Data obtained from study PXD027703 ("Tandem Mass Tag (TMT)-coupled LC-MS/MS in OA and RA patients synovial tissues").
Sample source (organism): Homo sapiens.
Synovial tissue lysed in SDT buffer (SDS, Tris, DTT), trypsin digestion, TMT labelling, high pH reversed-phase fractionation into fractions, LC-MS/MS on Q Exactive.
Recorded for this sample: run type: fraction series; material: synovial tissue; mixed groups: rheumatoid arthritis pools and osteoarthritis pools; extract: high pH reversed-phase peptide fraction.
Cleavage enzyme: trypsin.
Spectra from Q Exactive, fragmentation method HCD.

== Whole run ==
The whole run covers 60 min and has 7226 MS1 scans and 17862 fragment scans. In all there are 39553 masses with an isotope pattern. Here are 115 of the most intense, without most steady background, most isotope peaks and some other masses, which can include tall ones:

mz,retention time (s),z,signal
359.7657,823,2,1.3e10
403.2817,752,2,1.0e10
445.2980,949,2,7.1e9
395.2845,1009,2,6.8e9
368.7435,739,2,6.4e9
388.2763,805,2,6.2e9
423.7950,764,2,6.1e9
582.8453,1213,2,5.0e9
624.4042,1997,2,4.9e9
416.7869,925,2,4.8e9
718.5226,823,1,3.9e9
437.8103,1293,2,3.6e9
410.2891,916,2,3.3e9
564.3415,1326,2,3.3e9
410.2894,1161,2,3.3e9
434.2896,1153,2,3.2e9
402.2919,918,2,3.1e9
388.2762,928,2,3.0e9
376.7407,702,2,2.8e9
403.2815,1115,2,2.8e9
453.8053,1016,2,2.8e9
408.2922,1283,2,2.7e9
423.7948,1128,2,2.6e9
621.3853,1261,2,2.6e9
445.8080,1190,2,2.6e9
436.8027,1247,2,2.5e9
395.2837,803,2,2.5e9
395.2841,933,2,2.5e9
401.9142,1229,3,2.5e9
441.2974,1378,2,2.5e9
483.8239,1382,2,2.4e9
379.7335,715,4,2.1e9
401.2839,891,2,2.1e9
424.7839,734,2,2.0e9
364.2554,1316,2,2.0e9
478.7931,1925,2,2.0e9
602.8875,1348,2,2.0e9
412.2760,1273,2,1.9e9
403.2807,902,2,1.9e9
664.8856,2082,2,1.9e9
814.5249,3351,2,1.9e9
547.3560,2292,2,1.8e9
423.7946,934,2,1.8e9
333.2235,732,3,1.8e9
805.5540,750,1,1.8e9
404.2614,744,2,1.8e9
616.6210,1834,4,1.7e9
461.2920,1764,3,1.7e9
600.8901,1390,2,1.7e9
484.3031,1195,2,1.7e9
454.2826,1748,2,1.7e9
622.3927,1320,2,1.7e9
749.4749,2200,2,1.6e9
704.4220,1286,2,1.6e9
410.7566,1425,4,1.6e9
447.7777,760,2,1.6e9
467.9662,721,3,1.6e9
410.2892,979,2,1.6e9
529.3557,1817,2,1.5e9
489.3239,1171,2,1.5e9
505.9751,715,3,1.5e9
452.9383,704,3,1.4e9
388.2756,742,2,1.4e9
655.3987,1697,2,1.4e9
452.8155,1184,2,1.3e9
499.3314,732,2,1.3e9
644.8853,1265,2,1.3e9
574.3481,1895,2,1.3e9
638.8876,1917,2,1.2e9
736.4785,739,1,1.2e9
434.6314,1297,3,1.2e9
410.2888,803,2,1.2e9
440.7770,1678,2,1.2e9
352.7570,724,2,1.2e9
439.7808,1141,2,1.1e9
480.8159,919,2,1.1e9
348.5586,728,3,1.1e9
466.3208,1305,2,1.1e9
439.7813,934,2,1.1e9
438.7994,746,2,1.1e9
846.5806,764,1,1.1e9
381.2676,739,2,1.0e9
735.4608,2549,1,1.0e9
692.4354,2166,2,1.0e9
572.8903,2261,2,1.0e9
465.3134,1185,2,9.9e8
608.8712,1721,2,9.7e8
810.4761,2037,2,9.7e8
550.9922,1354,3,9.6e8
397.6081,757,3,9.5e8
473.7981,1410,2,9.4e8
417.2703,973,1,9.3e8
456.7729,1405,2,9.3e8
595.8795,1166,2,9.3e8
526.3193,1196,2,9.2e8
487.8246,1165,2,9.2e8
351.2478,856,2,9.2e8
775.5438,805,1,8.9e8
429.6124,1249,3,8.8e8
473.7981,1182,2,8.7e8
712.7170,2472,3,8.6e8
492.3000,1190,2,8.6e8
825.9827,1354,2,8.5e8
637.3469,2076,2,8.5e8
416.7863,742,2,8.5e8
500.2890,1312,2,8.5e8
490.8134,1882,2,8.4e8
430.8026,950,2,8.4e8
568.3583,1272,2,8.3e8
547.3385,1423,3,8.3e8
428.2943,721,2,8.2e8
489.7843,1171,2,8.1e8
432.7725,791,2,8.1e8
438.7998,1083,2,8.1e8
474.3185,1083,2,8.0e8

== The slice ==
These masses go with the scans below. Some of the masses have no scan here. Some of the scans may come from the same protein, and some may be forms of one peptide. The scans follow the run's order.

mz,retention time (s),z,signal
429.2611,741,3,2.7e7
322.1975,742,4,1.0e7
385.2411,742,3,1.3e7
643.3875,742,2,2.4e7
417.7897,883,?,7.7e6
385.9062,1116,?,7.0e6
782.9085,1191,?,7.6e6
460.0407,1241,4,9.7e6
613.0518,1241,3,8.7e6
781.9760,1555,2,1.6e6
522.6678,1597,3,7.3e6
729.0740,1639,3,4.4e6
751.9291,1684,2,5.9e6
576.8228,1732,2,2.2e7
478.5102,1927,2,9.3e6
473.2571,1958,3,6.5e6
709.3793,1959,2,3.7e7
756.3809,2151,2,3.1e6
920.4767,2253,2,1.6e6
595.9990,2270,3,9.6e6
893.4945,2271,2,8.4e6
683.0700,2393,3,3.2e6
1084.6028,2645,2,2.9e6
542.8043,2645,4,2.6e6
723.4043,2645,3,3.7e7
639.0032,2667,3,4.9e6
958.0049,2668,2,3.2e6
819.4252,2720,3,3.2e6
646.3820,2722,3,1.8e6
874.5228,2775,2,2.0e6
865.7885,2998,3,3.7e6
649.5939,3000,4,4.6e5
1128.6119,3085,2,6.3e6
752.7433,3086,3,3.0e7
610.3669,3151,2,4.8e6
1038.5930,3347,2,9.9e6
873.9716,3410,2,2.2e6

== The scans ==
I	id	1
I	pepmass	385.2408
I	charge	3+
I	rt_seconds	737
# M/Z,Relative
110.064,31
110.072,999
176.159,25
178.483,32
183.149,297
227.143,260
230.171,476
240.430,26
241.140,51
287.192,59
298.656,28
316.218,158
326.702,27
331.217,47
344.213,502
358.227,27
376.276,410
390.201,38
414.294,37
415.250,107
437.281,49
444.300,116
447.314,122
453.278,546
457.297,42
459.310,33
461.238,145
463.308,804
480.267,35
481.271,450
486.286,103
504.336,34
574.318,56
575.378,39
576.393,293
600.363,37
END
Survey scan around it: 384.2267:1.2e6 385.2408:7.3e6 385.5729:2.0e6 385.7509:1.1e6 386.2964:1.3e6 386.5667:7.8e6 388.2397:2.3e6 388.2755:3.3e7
Ions assigned: y1 +K[TMT6plex] 376.276 | y2 +S 463.308 | y3 +L 576.393 | b1 +[TMT6plex]-G 287.192 | b2 +G 344.213 | b3 +H 481.271 | b3^2 241.140 | a2 316.218 | a3 453.278 | Imm-H 110.072 | intact tag 230.171
Peptide call: [TMT6plex]-GGHPLSK[TMT6plex] (80%)

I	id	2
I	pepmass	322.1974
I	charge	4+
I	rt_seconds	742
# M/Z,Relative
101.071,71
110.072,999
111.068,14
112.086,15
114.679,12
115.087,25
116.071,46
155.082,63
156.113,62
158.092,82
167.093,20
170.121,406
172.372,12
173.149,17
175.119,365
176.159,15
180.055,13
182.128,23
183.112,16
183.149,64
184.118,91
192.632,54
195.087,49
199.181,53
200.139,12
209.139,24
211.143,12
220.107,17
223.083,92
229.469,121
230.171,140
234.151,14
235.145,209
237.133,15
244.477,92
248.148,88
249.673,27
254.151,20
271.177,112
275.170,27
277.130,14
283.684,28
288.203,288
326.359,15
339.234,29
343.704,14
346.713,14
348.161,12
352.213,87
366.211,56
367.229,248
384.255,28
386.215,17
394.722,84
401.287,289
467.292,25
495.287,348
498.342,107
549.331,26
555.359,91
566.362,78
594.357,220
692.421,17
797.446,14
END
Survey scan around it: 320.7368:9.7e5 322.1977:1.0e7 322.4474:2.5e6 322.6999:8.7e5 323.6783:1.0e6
Ions assigned: y1 +R 175.119 | y2 +L 288.203 | y3 +L 401.287 | y4 +P 498.342 | y4^2 249.673 | y5 +G 555.359 | y6 +H 692.421 | y6^2 346.713 | b1 +[TMT6plex]-H 367.229 | b1^2 184.118 | b2 +Q 495.287 | b2^2 248.148 | b3 +V 594.357 | b4^2 +H 366.211 | b4^3 244.477 | b5^2 +G 394.722 | y1-NH3 158.092 | y2-NH3 271.177 | y3-NH3^2 192.632 | a1 339.234 | a2 467.292 | a3 566.362 | internal GP 155.082 | internal HG-CO 167.093 | internal PL-CO 183.149 | internal HG 195.087 | internal VH-CO 209.139 | internal PL 211.143 | internal VH 237.133 | Imm-Q 101.071 | Imm-H 110.072 | Imm-R-NH3 112.086 | intact tag 230.171
Peptide call: [TMT6plex]-HQVHGPLLR (99%)

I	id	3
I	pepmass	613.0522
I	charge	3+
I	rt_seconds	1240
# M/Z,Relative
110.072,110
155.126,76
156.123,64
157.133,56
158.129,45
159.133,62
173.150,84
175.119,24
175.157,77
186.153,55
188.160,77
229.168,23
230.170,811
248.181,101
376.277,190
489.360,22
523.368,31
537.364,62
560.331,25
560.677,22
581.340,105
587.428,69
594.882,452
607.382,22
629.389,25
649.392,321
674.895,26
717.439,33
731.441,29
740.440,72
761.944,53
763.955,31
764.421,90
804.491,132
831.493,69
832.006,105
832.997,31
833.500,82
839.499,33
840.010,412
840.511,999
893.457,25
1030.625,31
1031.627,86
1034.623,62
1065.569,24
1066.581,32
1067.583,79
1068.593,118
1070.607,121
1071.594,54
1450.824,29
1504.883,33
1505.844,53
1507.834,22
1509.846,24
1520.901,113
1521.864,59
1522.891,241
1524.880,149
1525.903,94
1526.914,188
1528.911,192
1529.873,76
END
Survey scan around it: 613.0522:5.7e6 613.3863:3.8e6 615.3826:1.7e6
Ions assigned: y1 +K[TMT6plex] 376.277 | y2 +L 489.360 | y3 +C[Carbamidomethyl] 649.392 | y4 +D 764.421 | y5 +E 893.457 | b1 +[TMT6plex]-K[TMT6plex] 587.428 | b3^2 +K[TMT6plex]E 537.364 | b4^2 +D 594.882 | b5^2 +C[Carbamidomethyl] 674.895 | b6^2 +L 731.441 | p-NH3^3 607.382 | intact tag 230.170
Peptide call: [TMT6plex]-K[TMT6plex]K[TMT6plex]EDC[Carbamidomethyl]LK[TMT6plex] (99%)

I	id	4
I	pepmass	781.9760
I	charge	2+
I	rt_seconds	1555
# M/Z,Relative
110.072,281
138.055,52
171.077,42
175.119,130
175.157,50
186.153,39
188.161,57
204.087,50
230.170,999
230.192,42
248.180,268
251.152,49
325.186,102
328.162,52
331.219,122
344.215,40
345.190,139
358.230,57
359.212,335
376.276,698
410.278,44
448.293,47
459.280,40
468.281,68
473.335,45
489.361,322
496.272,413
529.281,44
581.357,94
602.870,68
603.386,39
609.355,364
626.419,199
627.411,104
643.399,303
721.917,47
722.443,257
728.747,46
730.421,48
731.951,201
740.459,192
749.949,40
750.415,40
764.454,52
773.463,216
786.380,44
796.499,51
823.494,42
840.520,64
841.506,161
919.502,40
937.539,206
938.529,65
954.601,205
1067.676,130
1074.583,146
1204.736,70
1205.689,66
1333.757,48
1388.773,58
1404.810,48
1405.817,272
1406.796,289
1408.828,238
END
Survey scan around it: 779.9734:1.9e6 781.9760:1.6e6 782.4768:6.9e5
Ions assigned: y1 +K[TMT6plex] 376.276 | y2 +L 489.361 | y3 +H 626.419 | y4 +N 740.459 | y5 +T 841.506 | y6 +L 954.601 | y7 +L 1067.676 | y8 +H 1204.736 | y8^2 602.870 | b1 +[TMT6plex]-E 359.212 | b2 +H 496.272 | b3 +L 609.355 | b4 +L 722.443 | b5 +T 823.494 | b6 +N 937.539 | b7 +H 1074.583 | b7-NH3^2 529.281 | a1 331.219 | a2 468.281 | a3 581.357 | p-NH3^2 773.463 | internal HL 251.152 | Imm-H 110.072 | intact tag 230.170
Peptide call: [TMT6plex]-EHLLTNHLK[TMT6plex] (99%)

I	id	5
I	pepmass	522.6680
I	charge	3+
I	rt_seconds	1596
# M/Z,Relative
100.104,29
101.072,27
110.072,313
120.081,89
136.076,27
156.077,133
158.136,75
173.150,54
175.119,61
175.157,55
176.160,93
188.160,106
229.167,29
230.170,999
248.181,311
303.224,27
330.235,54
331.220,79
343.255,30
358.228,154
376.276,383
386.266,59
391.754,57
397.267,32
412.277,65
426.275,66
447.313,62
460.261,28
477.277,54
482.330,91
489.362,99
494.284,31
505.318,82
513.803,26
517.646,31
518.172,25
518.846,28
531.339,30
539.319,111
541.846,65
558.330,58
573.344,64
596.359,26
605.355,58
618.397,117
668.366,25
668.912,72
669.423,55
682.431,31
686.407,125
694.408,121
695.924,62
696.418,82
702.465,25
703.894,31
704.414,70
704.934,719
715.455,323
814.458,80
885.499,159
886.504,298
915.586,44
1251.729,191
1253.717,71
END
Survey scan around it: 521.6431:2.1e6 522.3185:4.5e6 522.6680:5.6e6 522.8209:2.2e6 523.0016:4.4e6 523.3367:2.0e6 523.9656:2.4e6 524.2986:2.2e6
Ions assigned: y1 +K[TMT6plex] 376.276 | y2 +I 489.362 | y3 +E 618.397 | y4 +P 715.455 | y4^2 358.228 | b1 +[TMT6plex]-T 331.220 | b2 +Y 494.284 | b3^2 +K[TMT6plex] 426.275 | b5^2 +PE 539.319 | a1 303.224 | Imm-Y 136.076 | intact tag 230.170
Peptide call: [TMT6plex]-TYK[TMT6plex]PEIK[TMT6plex] (99%)

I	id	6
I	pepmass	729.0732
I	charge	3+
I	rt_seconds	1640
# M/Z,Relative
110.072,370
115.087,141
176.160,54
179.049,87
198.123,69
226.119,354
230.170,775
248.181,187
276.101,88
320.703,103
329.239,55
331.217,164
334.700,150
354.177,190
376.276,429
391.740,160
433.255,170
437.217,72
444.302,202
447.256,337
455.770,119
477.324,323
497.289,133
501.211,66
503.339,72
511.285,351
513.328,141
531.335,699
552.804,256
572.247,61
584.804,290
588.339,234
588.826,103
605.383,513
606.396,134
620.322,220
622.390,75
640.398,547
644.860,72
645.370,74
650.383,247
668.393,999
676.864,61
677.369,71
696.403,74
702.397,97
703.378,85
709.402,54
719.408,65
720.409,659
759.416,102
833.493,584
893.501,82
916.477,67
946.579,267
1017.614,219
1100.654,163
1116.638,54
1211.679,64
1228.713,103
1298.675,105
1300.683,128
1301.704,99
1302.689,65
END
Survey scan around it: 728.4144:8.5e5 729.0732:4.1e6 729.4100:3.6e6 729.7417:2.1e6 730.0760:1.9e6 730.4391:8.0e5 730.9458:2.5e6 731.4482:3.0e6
Ions assigned: y1 +K[TMT6plex] 376.276 | y2 +T 477.324 | y3 +Q 605.383 | y4 +D 720.409 | y5 +L 833.493 | y6 +L 946.579 | y7 +A 1017.614 | y11^2 759.416 | b1 +[TMT6plex]-T 331.217 | b2 +L 444.302 | b3 +S 531.335 | b4 +H 668.393 | b4^2 334.700 | b6 +PQ 893.501 | b6^2 447.256 | b7^2 +Q 511.285 | b8^2 +M[Oxidation] 584.804 | b9^2 +A 620.322 | b10^2 +L 676.864 | y4-H2O 702.397 | y4-NH3 703.378 | y8-CH4SO 1100.654 | y9-CH4SO 1228.713 | b3-H2O 513.328 | b4-H2O 650.383 | a3 503.339 | a4 640.398 | internal PQ-CO 198.123 | internal PQ 226.119 | internal QM[Oxidation] 276.101 | internal PQQ 354.177 | internal PQQM[Oxidation] 501.211 | internal PQQM[Oxidation]A 572.247 | Imm-H 110.072 | intact tag 230.170 | b10^2 M+1 677.369
Peptide call: [TMT6plex]-TLSHPQQM[Oxidation]ALLDQTK[TMT6plex] (99%)

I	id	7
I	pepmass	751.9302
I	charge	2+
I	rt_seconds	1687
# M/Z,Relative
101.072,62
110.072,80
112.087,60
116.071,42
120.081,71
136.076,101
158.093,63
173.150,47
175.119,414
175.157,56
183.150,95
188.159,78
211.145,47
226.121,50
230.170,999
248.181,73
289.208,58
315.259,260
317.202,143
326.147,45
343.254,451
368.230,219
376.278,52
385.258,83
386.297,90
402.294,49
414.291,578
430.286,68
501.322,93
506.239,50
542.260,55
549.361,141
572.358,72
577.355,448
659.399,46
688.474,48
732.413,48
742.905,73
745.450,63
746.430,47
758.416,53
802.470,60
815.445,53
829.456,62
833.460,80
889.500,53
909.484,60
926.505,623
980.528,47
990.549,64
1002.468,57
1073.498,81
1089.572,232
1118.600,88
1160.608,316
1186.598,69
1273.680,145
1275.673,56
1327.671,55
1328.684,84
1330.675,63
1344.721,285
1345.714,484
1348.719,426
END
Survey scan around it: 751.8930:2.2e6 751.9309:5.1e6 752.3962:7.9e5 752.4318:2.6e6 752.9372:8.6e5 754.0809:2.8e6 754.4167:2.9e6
Ions assigned: y1 +R 175.119 | y3 +PI 385.258 | y7 758.416 | y8 +A 829.456 | y9 +P 926.505 | y10 +Y 1089.572 | y11 +A 1160.608 | b1 +[TMT6plex]-L 343.254 | b2 +A 414.291 | b3 +Y 577.355 | b5 +PA 745.450 | b6 +G 802.470 | b7 +S 889.500 | b8 +T 990.549 | b9 +Q 1118.600 | y1-NH3 158.093 | y3-NH3 368.230 | y9-NH3 909.484 | a1 315.259 | a2 386.297 | a3 549.361 | internal PI-CO 183.150 | internal PI 211.145 | internal QP 226.121 | internal PAGSTQ 542.260 | Imm-Q 101.072 | Imm-R-NH3 112.087 | Imm-Y 136.076 | intact tag 230.170
Peptide call: [TMT6plex]-LAYPAGSTQPIR (99%)

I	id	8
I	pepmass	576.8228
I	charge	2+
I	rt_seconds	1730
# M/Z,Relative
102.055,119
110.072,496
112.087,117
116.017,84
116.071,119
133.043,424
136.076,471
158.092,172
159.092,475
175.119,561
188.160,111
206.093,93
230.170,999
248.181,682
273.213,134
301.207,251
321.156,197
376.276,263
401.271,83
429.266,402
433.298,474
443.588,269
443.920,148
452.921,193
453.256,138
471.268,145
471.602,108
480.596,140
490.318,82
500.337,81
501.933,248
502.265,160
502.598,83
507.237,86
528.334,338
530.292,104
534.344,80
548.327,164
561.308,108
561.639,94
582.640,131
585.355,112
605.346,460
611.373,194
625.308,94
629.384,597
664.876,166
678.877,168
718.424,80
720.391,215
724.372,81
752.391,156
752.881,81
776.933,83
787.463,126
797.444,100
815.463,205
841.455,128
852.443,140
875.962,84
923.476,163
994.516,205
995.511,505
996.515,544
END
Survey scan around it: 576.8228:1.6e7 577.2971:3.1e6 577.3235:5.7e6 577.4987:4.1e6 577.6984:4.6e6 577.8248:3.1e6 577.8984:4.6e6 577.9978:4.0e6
Ions assigned: y1 +R 175.119 | y4 +TWY 625.308 | y5 +V 724.372 | y6 +Q 852.443 | b1 +[TMT6plex]-A 301.207 | b2 +Q 429.266 | b3 +V 528.334 | b4 +T 629.384 | b5 +W 815.463 | y1-NH3 158.092 | y2-NH3 321.156 | y3-NH3 507.237 | b4-H2O 611.373 | b5-H2O 797.444 | a1 273.213 | a2 401.271 | a3 500.337 | a5 787.463 | Imm-R-NH3 112.087 | Imm-Y 136.076 | Imm-W 159.092 | intact tag 230.170
Peptide call: [TMT6plex]-AQVTWYR (99%)

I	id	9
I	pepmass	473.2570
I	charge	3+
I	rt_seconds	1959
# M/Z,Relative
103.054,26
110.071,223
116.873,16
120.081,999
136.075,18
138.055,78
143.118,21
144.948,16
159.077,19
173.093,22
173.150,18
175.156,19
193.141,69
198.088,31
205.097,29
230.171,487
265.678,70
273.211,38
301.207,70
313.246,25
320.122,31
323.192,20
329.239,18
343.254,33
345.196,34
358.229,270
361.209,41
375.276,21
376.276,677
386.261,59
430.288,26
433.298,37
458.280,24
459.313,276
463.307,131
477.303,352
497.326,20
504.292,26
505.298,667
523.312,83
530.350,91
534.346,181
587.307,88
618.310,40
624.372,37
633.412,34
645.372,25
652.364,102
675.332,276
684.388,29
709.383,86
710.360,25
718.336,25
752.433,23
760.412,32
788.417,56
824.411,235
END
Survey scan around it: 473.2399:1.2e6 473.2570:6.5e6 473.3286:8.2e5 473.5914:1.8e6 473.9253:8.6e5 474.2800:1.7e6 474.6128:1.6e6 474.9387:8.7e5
Ions assigned: y1 +K[TMT6plex] 376.276 | y2 +M[Oxidation] 523.312 | b1 +[TMT6plex]-A 301.207 | b2 +G 358.229 | b3 +F 505.298 | b4 +F 652.364 | b5 +G 709.383 | b6 +D 824.411 | y2-CH4SO 459.313 | y3-CH4SO 530.350 | a1 273.211 | a3 477.303 | a4 624.372 | internal GF 205.097 | internal FGD 320.122 | Imm-F 120.081 | intact tag 230.171
Peptide call: [TMT6plex]-AGFFGDAM[Oxidation]K[TMT6plex] (99%)

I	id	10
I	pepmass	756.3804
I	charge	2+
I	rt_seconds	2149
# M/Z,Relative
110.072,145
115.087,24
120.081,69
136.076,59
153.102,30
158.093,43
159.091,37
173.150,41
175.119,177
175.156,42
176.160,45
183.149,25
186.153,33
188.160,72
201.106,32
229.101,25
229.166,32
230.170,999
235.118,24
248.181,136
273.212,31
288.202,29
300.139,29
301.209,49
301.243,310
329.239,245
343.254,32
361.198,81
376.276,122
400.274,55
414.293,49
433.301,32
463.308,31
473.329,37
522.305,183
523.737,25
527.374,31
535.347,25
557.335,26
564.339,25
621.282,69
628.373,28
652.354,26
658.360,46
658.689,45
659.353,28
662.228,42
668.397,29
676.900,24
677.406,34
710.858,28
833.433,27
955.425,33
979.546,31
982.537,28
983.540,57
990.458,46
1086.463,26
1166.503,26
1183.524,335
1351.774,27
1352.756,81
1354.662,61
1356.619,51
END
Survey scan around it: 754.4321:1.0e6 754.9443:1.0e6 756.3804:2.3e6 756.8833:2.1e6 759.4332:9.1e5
Ions assigned: y1 +R 175.119 | y2 +I 288.202 | y4 +FS 522.305 | y8 955.425 | y9 +M 1086.463 | y10 +P 1183.524 | b1 +[TMT6plex]-V 329.239 | b3 +PM 557.335 | b4 +A 628.373 | b7 +SC[Carbamidomethyl]D 990.458 | y1-NH3 158.093 | y10-NH3 1166.503 | a1 301.243 | internal PMA 300.139 | internal PMASC[Carbamidomethyl]D 662.228 | Imm-F 120.081 | intact tag 230.170
Peptide call: [TMT6plex]-VPMASC[Carbamidomethyl]DFSIR (99%)

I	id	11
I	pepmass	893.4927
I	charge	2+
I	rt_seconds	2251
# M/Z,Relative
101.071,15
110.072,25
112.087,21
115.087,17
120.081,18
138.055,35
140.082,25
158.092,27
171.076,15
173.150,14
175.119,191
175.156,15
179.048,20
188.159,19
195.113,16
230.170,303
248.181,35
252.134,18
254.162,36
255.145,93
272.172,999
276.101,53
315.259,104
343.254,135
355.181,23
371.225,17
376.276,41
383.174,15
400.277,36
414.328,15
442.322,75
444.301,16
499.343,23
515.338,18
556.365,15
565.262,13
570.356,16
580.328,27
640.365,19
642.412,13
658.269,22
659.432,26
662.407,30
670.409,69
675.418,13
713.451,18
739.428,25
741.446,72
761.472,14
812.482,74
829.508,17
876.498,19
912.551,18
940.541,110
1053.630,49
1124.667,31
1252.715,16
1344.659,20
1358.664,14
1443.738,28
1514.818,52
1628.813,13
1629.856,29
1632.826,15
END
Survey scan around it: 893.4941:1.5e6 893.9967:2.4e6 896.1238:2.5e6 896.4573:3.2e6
Ions assigned: y1 +R 175.119 | y2 +P 272.172 | y13 1344.659 | y14 +V 1443.738 | b1 +[TMT6plex]-I 343.254 | b2 +V 442.322 | b3 +G 499.343 | b4 +G 556.365 | b5 +N 670.409 | b6 +A 741.446 | b7 +A 812.482 | b8 +Q 940.541 | b9 +L 1053.630 | b10 +A 1124.667 | b11 +Q 1252.715 | b13 +FD 1514.818 | y1-NH3 158.092 | y2-H2O 254.162 | y2-NH3 255.145 | a1 315.259 | a2 414.328 | a5 642.412 | a6 713.451 | a8 912.551 | Imm-Q 101.071 | Imm-R-NH3 112.087 | Imm-F 120.081 | intact tag 230.170
Peptide call: [TMT6plex]-IVGGNAAQLAQFDPR (99%)

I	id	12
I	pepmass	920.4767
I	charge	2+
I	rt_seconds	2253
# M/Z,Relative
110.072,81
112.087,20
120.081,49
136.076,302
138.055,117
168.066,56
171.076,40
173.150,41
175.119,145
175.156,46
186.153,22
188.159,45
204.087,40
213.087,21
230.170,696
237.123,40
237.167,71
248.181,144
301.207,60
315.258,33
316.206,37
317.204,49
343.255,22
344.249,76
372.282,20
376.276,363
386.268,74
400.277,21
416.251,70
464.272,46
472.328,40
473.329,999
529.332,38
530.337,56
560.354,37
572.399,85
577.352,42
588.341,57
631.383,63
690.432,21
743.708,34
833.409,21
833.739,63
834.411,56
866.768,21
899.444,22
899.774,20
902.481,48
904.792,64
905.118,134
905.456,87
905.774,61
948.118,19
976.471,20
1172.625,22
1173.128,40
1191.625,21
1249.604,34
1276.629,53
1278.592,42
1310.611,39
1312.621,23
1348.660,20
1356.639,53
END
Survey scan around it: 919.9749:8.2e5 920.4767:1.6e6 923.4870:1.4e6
Ions assigned: nothing assigned
Peptide call: no confident match

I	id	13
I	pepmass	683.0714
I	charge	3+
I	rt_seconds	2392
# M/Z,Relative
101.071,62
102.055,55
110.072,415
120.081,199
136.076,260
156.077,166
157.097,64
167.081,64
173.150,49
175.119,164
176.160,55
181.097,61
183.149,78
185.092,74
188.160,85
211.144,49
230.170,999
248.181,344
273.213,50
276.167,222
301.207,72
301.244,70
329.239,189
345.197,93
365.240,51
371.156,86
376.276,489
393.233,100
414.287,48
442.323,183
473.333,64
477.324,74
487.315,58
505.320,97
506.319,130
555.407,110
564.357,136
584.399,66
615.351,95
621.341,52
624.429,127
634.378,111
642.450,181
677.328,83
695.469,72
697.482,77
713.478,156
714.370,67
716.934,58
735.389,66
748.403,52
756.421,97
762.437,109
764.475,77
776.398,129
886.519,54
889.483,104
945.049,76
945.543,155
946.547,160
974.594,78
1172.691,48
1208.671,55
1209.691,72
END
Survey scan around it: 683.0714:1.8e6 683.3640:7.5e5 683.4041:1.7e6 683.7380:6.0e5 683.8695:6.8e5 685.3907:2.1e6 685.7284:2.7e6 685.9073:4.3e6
Ions assigned: y1 +R 175.119 | y2 +T 276.167 | y5 +PLE 615.351 | y8 +AEK[TMT6plex] 1172.691 | b1 +[TMT6plex]-Y 393.233 | b2 +L 506.319 | b3 +Q 634.378 | b4 +Q 762.437 | b8^2 716.934 | b11^2 +PLE 886.519 | a1 365.240 | Imm-Q 101.071 | Imm-E 102.055 | Imm-Y 136.076 | intact tag 230.170
Peptide call: [TMT6plex]-YLQQLAEK[TMT6plex]PLETR (99%)

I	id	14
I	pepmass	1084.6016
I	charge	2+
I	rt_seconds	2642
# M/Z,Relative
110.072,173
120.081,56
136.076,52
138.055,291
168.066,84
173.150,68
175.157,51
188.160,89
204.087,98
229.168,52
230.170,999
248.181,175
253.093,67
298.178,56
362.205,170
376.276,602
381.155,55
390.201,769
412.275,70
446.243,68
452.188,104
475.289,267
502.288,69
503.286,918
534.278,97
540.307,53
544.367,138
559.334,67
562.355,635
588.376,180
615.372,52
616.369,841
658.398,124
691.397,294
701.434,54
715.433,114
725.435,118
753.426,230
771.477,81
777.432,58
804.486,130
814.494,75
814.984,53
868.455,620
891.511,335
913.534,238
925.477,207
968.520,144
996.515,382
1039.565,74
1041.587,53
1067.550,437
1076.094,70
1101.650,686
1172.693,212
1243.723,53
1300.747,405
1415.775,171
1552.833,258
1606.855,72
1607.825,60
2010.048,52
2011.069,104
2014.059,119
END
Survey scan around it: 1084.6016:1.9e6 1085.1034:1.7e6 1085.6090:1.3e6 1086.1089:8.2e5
Ions assigned: y1 +K[TMT6plex] 376.276 | y2 +W 562.355 | y3 +E 691.397 | y4 +L 804.486 | y5 +S 891.511 | y7 +PI 1101.650 | y8 +A 1172.693 | y9 +A 1243.723 | y10 +G 1300.747 | y11 +D 1415.775 | y12 +H 1552.833 | b1 +[TMT6plex]-C[Carbamidomethyl] 390.201 | b2 +L 503.286 | b3 +I 616.369 | b4 +H 753.426 | b5 +D 868.455 | b6 +G 925.477 | b7 +A 996.515 | b8 +A 1067.550 | b8^2 534.278 | b13 1606.855 | a1 362.205 | a2 475.289 | a3 588.376 | a4 725.435 | a7 968.520 | p-NH3^2 1076.094 | internal HD 253.093 | internal PIS 298.178 | internal HDGA 381.155 | internal PISLE 540.307 | Imm-H 110.072 | intact tag 230.170
Peptide call: [TMT6plex]-C[Carbamidomethyl]LIHDGAAPISLEWK[TMT6plex] (99%)

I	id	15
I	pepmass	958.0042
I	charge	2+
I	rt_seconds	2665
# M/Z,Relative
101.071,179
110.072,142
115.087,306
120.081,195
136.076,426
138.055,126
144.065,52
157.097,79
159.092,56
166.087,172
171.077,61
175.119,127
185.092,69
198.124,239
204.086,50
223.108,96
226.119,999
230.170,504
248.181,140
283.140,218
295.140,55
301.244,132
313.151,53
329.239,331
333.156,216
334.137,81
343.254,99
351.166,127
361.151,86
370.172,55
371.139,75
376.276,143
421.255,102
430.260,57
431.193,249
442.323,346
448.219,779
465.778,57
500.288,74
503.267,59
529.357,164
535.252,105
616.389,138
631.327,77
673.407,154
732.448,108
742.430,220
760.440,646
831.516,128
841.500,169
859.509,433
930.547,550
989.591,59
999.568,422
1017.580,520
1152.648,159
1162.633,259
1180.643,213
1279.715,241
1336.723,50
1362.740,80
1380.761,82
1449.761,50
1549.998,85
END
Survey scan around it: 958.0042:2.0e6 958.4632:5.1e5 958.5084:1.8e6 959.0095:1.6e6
Ions assigned: y1 +F 166.087 | y2 +G 223.108 | y3 +Q 351.166 | y4 +P 448.219 | y5 +S 535.252 | b1 +[TMT6plex]-V 329.239 | b2 +I 442.323 | b3 +S 529.357 | b4 +S 616.389 | b5 +G 673.407 | b6 +S 760.440 | b7 +V 859.509 | b8 +A 930.547 | b9 +S 1017.580 | b10 +Y 1180.643 | b11 +V 1279.715 | b12 +T 1380.761 | y3-H2O 333.156 | y3-NH3 334.137 | y4-NH3 431.193 | b6-H2O 742.430 | b7-H2O 841.500 | b9-H2O 999.568 | b10-H2O 1162.633 | b12-H2O 1362.740 | a1 301.244 | a6 732.448 | a7 831.516 | a9 989.591 | a10 1152.648 | internal SP-CO 157.097 | internal SP 185.092 | internal PQ-CO 198.124 | internal PQ 226.119 | internal PQG 283.140 | internal SPQ-H2O 295.140 | internal SPQ 313.151 | internal SPQG 370.172 | Imm-Q 101.071 | Imm-F 120.081 | Imm-Y 136.076 | intact tag 230.170
Peptide call: [TMT6plex]-VISSGSVASYVTSPQGF (99%)

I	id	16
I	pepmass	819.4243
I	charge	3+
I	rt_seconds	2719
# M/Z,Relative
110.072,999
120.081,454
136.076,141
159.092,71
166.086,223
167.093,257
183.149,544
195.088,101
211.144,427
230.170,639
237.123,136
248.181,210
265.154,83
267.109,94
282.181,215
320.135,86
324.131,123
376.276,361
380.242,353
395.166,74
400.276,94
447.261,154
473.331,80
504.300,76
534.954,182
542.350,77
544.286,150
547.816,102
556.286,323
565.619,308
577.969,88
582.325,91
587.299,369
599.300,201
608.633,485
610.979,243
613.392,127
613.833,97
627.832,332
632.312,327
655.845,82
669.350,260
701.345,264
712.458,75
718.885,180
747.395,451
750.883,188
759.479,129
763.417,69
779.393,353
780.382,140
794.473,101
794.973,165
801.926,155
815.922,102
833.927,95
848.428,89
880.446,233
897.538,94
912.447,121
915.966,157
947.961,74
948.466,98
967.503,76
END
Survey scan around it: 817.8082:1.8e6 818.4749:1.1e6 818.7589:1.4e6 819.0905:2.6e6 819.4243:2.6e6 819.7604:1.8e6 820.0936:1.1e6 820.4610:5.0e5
Ions assigned: y1 +K[TMT6plex] 376.276 | y5 763.417 | y7 +GF 967.503 | y12^2 780.382 | b3 +[TMT6plex]-NVV 542.350 | b4 +A 613.392 | b5 +V 712.458 | b8 +GAG 897.538 | Imm-F 120.081 | intact tag 230.170
Peptide call: [TMT6plex]-NVVAVGAGFC[Carbamidomethyl]DGLGFGDNTK[TMT6plex] (90%)

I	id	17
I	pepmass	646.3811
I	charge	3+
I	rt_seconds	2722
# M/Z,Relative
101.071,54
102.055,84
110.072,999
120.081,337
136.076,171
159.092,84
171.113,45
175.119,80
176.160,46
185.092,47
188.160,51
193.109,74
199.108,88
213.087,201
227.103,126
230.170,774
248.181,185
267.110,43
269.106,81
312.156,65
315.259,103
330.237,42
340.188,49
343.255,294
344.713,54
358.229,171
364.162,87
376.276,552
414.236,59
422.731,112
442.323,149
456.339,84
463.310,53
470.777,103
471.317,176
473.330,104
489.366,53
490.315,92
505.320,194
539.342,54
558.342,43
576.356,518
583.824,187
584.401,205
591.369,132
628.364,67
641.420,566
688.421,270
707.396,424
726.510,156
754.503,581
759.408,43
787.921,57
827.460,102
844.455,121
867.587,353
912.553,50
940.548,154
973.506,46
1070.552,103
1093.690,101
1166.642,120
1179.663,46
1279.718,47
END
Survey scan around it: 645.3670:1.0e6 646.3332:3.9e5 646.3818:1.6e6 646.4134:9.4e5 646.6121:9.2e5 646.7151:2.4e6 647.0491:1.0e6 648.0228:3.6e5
Ions assigned: y1 +K[TMT6plex] 376.276 | y2 +E 505.320 | y3 +A 576.356 | y4 +M 707.396 | y5 +H 844.455 | y5^2 422.731 | y6 +E 973.506 | y7 +P 1070.552 | b1 +[TMT6plex]-Q 358.229 | b2 +L 471.317 | b3 +L 584.401 | b4 +G 641.420 | b5 +L 754.503 | b6 +L 867.587 | b8 +PE 1093.690 | y3-H2O 558.342 | a1 330.237 | a5 726.510 | internal LG 171.113 | internal PE-CO 199.108 | internal PE 227.103 | internal EH 267.110 | internal HM 269.106 | internal LPE 340.188 | internal PEH 364.162 | Imm-Q 101.071 | Imm-E 102.055 | Imm-H 110.072 | intact tag 230.170
Peptide call: [TMT6plex]-QLLGLLPEHMAEK[TMT6plex] (99%)

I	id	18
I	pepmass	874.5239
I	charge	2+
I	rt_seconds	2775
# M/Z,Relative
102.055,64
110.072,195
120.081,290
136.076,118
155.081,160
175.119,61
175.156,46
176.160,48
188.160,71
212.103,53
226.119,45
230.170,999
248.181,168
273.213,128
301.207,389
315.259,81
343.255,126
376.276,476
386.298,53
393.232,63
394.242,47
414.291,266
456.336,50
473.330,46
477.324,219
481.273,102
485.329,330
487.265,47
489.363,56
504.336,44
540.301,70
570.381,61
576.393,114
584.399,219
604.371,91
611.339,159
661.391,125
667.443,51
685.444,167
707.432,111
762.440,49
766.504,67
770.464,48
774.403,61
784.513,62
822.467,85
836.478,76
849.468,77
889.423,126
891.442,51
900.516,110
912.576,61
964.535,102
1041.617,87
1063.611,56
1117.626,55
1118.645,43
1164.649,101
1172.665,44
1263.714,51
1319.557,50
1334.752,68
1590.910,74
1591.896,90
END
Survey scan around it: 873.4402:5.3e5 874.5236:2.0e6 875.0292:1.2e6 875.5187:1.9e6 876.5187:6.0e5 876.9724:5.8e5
Ions assigned: y1 +K[TMT6plex] 376.276 | y2 +T 477.324 | y3 +V 576.393 | y4 +M 707.432 | y5 +E 836.478 | y6 +Q 964.535 | y7 +V 1063.611 | y8 +T 1164.649 | y9 +V 1263.714 | y10 +A 1334.752 | b1 +[TMT6plex]-A 301.207 | b2 +I 414.291 | b3 +A 485.329 | b4 +V 584.399 | b5 +T 685.444 | b6 +V 784.513 | b7 +Q 912.576 | b8 +E 1041.617 | b9 +M 1172.665 | b5-H2O 667.443 | b6-H2O 766.504 | a1 273.213 | a2 386.298 | Imm-E 102.055 | intact tag 230.170
Peptide call: [TMT6plex]-AIAVTVQEMVTK[TMT6plex] (99%)

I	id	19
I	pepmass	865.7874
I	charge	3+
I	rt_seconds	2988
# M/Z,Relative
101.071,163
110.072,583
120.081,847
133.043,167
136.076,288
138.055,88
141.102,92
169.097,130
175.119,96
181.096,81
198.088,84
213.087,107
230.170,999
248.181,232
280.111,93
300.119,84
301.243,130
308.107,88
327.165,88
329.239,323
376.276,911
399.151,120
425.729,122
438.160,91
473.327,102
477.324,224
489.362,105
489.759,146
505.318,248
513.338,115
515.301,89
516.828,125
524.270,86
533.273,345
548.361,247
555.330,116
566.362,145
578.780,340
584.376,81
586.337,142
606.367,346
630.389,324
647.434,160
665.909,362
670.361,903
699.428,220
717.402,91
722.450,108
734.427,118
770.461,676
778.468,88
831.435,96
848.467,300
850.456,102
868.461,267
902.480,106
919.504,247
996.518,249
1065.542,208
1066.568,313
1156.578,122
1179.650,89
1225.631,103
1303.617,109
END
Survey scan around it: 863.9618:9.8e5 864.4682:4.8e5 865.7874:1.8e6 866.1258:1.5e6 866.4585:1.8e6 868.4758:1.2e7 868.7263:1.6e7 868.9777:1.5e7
Ions assigned: y1 +K[TMT6plex] 376.276 | y2 +E 505.318 | y3 +T 606.367 | y4 +Q 734.427 | y5 +N 848.467 | y6 +A 919.504 | y7 +F 1066.568 | y8 +L 1179.650 | b1 +[TMT6plex]-V 329.239 | b3 +PE 555.330 | b4 +D 670.361 | b6 +PT 868.461 | b7 +Q 996.518 | b9 +C[Carbamidomethyl]F 1303.617 | y4-NH3 717.402 | y5-NH3 831.435 | y6-NH3 902.480 | b6-H2O 850.456 | a1 301.243 | internal DP 213.087 | internal C[Carbamidomethyl]F-CO 280.111 | internal C[Carbamidomethyl]F 308.107 | internal PTQ 327.165 | Imm-Q 101.071 | Imm-F 120.081 | Imm-C(cam) 133.043 | intact tag 230.170
Peptide call: [TMT6plex]-VPEDPTQC[Carbamidomethyl]FLLFANQTEK[TMT6plex] (99%)

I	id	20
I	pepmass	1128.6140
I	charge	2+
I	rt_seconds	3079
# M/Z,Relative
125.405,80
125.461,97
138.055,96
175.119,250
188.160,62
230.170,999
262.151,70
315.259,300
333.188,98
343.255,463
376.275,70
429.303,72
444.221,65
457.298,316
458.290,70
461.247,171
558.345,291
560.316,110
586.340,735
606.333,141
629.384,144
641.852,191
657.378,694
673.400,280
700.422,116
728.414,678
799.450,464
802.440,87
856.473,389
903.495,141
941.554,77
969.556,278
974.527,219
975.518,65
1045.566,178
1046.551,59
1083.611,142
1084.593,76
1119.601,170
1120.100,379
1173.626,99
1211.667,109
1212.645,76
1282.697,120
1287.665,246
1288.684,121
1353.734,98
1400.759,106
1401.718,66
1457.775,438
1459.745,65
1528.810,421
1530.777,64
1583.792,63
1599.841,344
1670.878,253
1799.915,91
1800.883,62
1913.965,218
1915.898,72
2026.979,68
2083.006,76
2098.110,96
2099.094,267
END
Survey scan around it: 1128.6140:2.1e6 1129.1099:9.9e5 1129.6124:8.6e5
Ions assigned: y1 +R 175.119 | y2 +S 262.151 | y3 +A 333.188 | y4 +Q 461.247 | y5 +V 560.316 | y6 +L 673.400 | y7 +E 802.440 | y8 +T 903.495 | y9 +A 974.527 | y10 +A 1045.566 | y11 +Q 1173.626 | y12 +N 1287.665 | y13 +L 1400.759 | y14 +G 1457.775 | y15 +A 1528.810 | y16 +A 1599.841 | y17 +A 1670.878 | y18 +E 1799.915 | y19 +N 1913.965 | b1 +[TMT6plex]-L 343.255 | b2 +N 457.298 | b3 +E 586.340 | b4 +A 657.378 | b5 +A 728.414 | b6 +A 799.450 | b7 +G 856.473 | b8 +L 969.556 | b10 +NQ 1211.667 | b11 +A 1282.697 | b12 +A 1353.734 | y4-NH3 444.221 | a1 315.259 | a2 429.303 | a3 558.345 | a4 629.384 | a5 700.422 | p-H2O^2 1119.601 | p-NH3^2 1120.100 | intact tag 230.170
Peptide call: [TMT6plex]-LNEAAAGLNQAATELVQASR (99%)

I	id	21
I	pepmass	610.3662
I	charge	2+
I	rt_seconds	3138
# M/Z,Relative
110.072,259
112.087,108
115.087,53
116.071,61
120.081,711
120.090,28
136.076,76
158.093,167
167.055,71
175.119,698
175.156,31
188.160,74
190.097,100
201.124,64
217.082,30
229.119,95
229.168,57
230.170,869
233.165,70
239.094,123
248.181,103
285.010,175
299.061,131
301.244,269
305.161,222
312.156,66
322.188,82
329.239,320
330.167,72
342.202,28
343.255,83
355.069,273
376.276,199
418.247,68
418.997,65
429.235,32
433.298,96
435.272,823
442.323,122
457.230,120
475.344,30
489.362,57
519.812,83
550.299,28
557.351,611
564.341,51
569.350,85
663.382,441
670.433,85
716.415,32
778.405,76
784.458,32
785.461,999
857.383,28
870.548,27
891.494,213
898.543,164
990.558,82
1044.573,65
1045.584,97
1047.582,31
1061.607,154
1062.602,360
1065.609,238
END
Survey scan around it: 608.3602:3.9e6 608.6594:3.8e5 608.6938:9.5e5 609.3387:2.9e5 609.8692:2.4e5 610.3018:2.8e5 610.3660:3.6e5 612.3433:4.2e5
Ions assigned: y1 +R 175.119 | y2 +F 322.188 | y3 +L 435.272 | y4 +D 550.299 | y5 +L 663.382 | y6 +D 778.405 | y7 +L 891.494 | b1 +[TMT6plex]-V 329.239 | b2 +L 442.323 | b3 +D 557.351 | b4 +L 670.433 | b5 +D 785.461 | b6 +L 898.543 | y1-NH3 158.093 | y2-NH3 305.161 | y3-NH3 418.247 | a1 301.244 | a6 870.548 | internal LD-CO 201.124 | internal LD 229.119 | internal LDL 342.202 | internal LDLD 457.230 | Imm-R-NH3 112.087 | Imm-F 120.081 | intact tag 230.170
Peptide call: [TMT6plex]-VLDLDLFR (99%)

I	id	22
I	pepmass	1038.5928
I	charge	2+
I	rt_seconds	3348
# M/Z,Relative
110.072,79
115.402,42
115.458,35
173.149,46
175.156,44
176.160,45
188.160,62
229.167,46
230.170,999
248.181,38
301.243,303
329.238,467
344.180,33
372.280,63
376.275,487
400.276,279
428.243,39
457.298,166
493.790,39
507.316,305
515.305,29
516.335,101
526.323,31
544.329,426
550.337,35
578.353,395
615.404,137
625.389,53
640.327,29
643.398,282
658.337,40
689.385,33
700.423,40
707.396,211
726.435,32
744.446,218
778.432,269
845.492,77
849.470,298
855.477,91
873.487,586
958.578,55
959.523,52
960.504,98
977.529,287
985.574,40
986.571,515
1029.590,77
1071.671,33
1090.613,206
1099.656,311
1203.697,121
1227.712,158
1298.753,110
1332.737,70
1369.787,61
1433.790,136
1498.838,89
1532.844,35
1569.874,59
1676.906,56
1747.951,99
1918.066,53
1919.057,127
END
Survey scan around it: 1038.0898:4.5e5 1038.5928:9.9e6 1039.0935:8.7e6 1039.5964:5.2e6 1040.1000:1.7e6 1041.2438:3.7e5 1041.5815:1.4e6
Ions assigned: y1 +K[TMT6plex] 376.275 | y2 +M 507.316 | y3 +A 578.353 | y4 +E 707.396 | y5 +A 778.432 | y6 +A 849.470 | y7 +Q 977.529 | y8 +I 1090.613 | y9 +L 1203.697 | y10 +E 1332.737 | y11 +T 1433.790 | y12 +V 1532.844 | y14 +GS 1676.906 | y15 +A 1747.951 | b1 +[TMT6plex]-V 329.238 | b2 +A 400.276 | b3 +G 457.298 | b4 +S 544.329 | b5 +V 643.398 | b6 +T 744.446 | b7 +E 873.487 | b8 +L 986.571 | b9 +I 1099.656 | b10 +Q 1227.712 | b11 +A 1298.753 | b12 +A 1369.787 | b13 +E 1498.838 | b14 +A 1569.874 | y4-H2O 689.385 | y7-H2O 959.523 | y7-NH3 960.504 | b4-H2O 526.323 | b5-H2O 625.389 | b6-H2O 726.435 | b7-H2O 855.477 | a1 301.243 | a2 372.280 | a4 516.335 | a5 615.404 | a7 845.492 | a8 958.578 | p-H2O^2 1029.590 | internal TEL 344.180 | intact tag 230.170
Peptide call: [TMT6plex]-VAGSVTELIQAAEAMK[TMT6plex] (99%)

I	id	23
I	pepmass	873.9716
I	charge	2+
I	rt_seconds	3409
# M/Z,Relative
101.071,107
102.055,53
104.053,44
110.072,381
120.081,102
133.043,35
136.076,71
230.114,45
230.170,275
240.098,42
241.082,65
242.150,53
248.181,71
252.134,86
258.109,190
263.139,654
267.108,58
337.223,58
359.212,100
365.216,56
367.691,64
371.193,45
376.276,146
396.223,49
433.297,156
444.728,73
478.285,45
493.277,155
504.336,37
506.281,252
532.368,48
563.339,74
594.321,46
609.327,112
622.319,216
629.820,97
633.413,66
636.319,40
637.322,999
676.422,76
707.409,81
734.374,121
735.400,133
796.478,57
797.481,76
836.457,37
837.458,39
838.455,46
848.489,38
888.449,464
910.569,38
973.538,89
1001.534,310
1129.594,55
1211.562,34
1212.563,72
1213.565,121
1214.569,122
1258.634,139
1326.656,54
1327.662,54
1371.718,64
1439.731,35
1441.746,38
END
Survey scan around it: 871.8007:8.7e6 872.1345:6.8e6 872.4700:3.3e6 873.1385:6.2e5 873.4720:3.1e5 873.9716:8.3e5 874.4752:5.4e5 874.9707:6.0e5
Ions assigned: y2 +PF 263.139 | b1 +[TMT6plex]-E 359.212 | b2 +F 506.281 | b3 +M 637.322 | b4 +P 734.374 | b6 +PG 888.449 | b7 +L 1001.534 | b8 +Q 1129.594 | b9 +E 1258.634 | b10 +L 1371.718 | a2 478.285 | a3 609.327 | a7 973.538 | internal QE-CO 230.114 | internal QE-H2O 240.098 | internal LQ 242.150 | internal PPG 252.134 | internal QE 258.109 | internal PPGL 365.216 | internal LQE 371.193 | internal PGLQ 396.223 | internal PPGLQ 493.277 | internal PPGLQE 622.319 | Imm-Q 101.071 | Imm-E 102.055 | Imm-M 104.053 | Imm-F 120.081 | intact tag 230.170
Peptide call: [TMT6plex]-EFMPPGLQELIPF (99%)

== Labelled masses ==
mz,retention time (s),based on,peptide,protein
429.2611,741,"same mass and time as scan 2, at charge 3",[TMT6plex]-HQVHGPLLR,HSPG2
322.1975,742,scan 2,[TMT6plex]-HQVHGPLLR,HSPG2
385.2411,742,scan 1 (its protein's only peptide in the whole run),[TMT6plex]-GGHPLSK[TMT6plex] (uncertain),"CCS, if the peptide is right (rests on one peptide)"
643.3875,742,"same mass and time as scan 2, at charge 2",[TMT6plex]-HQVHGPLLR,HSPG2
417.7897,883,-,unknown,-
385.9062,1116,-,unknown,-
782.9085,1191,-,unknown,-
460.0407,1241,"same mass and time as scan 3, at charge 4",[TMT6plex]-K[TMT6plex]K[TMT6plex]EDC[Carbamidomethyl]LK[TMT6plex],FAM98B
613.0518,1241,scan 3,[TMT6plex]-K[TMT6plex]K[TMT6plex]EDC[Carbamidomethyl]LK[TMT6plex],FAM98B
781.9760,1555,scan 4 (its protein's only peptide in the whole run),[TMT6plex]-EHLLTNHLK[TMT6plex],RO60 (rests on one peptide)
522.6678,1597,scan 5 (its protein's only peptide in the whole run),[TMT6plex]-TYK[TMT6plex]PEIK[TMT6plex],LAMA2 (rests on one peptide)
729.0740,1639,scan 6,[TMT6plex]-TLSHPQQM[Oxidation]ALLDQTK[TMT6plex],TLN1
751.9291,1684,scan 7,[TMT6plex]-LAYPAGSTQPIR,HSPG2
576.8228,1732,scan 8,[TMT6plex]-AQVTWYR,HSPG2
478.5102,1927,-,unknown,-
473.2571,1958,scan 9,[TMT6plex]-AGFFGDAM[Oxidation]K[TMT6plex],HSPG2
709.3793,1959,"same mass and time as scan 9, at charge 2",[TMT6plex]-AGFFGDAM[Oxidation]K[TMT6plex],HSPG2
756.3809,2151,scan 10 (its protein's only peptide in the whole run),[TMT6plex]-VPMASC[Carbamidomethyl]DFSIR,GBA1 (rests on one peptide)
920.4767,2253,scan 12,unknown,-
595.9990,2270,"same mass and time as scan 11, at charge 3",[TMT6plex]-IVGGNAAQLAQFDPR,GPD1
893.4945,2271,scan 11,[TMT6plex]-IVGGNAAQLAQFDPR,GPD1
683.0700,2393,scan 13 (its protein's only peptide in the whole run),[TMT6plex]-YLQQLAEK[TMT6plex]PLETR,AMPD2 (rests on one peptide)
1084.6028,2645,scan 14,[TMT6plex]-C[Carbamidomethyl]LIHDGAAPISLEWK[TMT6plex],HSPG2
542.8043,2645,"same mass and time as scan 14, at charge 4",[TMT6plex]-C[Carbamidomethyl]LIHDGAAPISLEWK[TMT6plex],HSPG2
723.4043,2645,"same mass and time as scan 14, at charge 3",[TMT6plex]-C[Carbamidomethyl]LIHDGAAPISLEWK[TMT6plex],HSPG2
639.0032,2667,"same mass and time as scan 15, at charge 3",[TMT6plex]-VISSGSVASYVTSPQGF,HSPG2
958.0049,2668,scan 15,[TMT6plex]-VISSGSVASYVTSPQGF,HSPG2
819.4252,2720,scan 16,[TMT6plex]-NVVAVGAGFC[Carbamidomethyl]DGLGFGDNTK[TMT6plex],GPD1
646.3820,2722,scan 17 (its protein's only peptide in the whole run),[TMT6plex]-QLLGLLPEHMAEK[TMT6plex],TMEM201 (rests on one peptide)
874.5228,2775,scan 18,[TMT6plex]-AIAVTVQEMVTK[TMT6plex],TLN1
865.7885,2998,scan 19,[TMT6plex]-VPEDPTQC[Carbamidomethyl]FLLFANQTEK[TMT6plex],CYB5R1
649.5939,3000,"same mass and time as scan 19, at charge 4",[TMT6plex]-VPEDPTQC[Carbamidomethyl]FLLFANQTEK[TMT6plex],CYB5R1
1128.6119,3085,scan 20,[TMT6plex]-LNEAAAGLNQAATELVQASR,TLN1
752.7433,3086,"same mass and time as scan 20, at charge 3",[TMT6plex]-LNEAAAGLNQAATELVQASR,TLN1
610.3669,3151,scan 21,[TMT6plex]-VLDLDLFR,SARS1
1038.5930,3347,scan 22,[TMT6plex]-VAGSVTELIQAAEAMK[TMT6plex],TLN1
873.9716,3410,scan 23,[TMT6plex]-EFMPPGLQELIPF,SARS1

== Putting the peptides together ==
- Scans 2, 7, 8, 9, 14 and 15: 6 peptides of Basement membrane-specific heparan sulfate proteoglycan core protein (HSPG2, P98160). These scans cover residues 168-184, 797-805, 2080-2086, 2333-2344, 2871-2879 and 3043-3057 of its 4391 residues.
- Scans 6, 18, 20 and 22: 4 peptides of Talin-1 (TLN1, Q9Y490). These scans cover residues 1242-1261, 1752-1766, 1863-1874 and 2276-2291 of its 2541 residues.
- Scans 11 and 16: 2 peptides of Glycerol-3-phosphate dehydrogenase [NAD(+)], cytoplasmic (GPD1, P21695). These scans cover residues 21-35 and 205-224 of its 349 residues.
- Scans 21 and 23: 2 peptides of Serine--tRNA ligase, cytoplasmic (SARS1, P49591). These scans cover residues 2-9 and 458-470 of its 514 residues.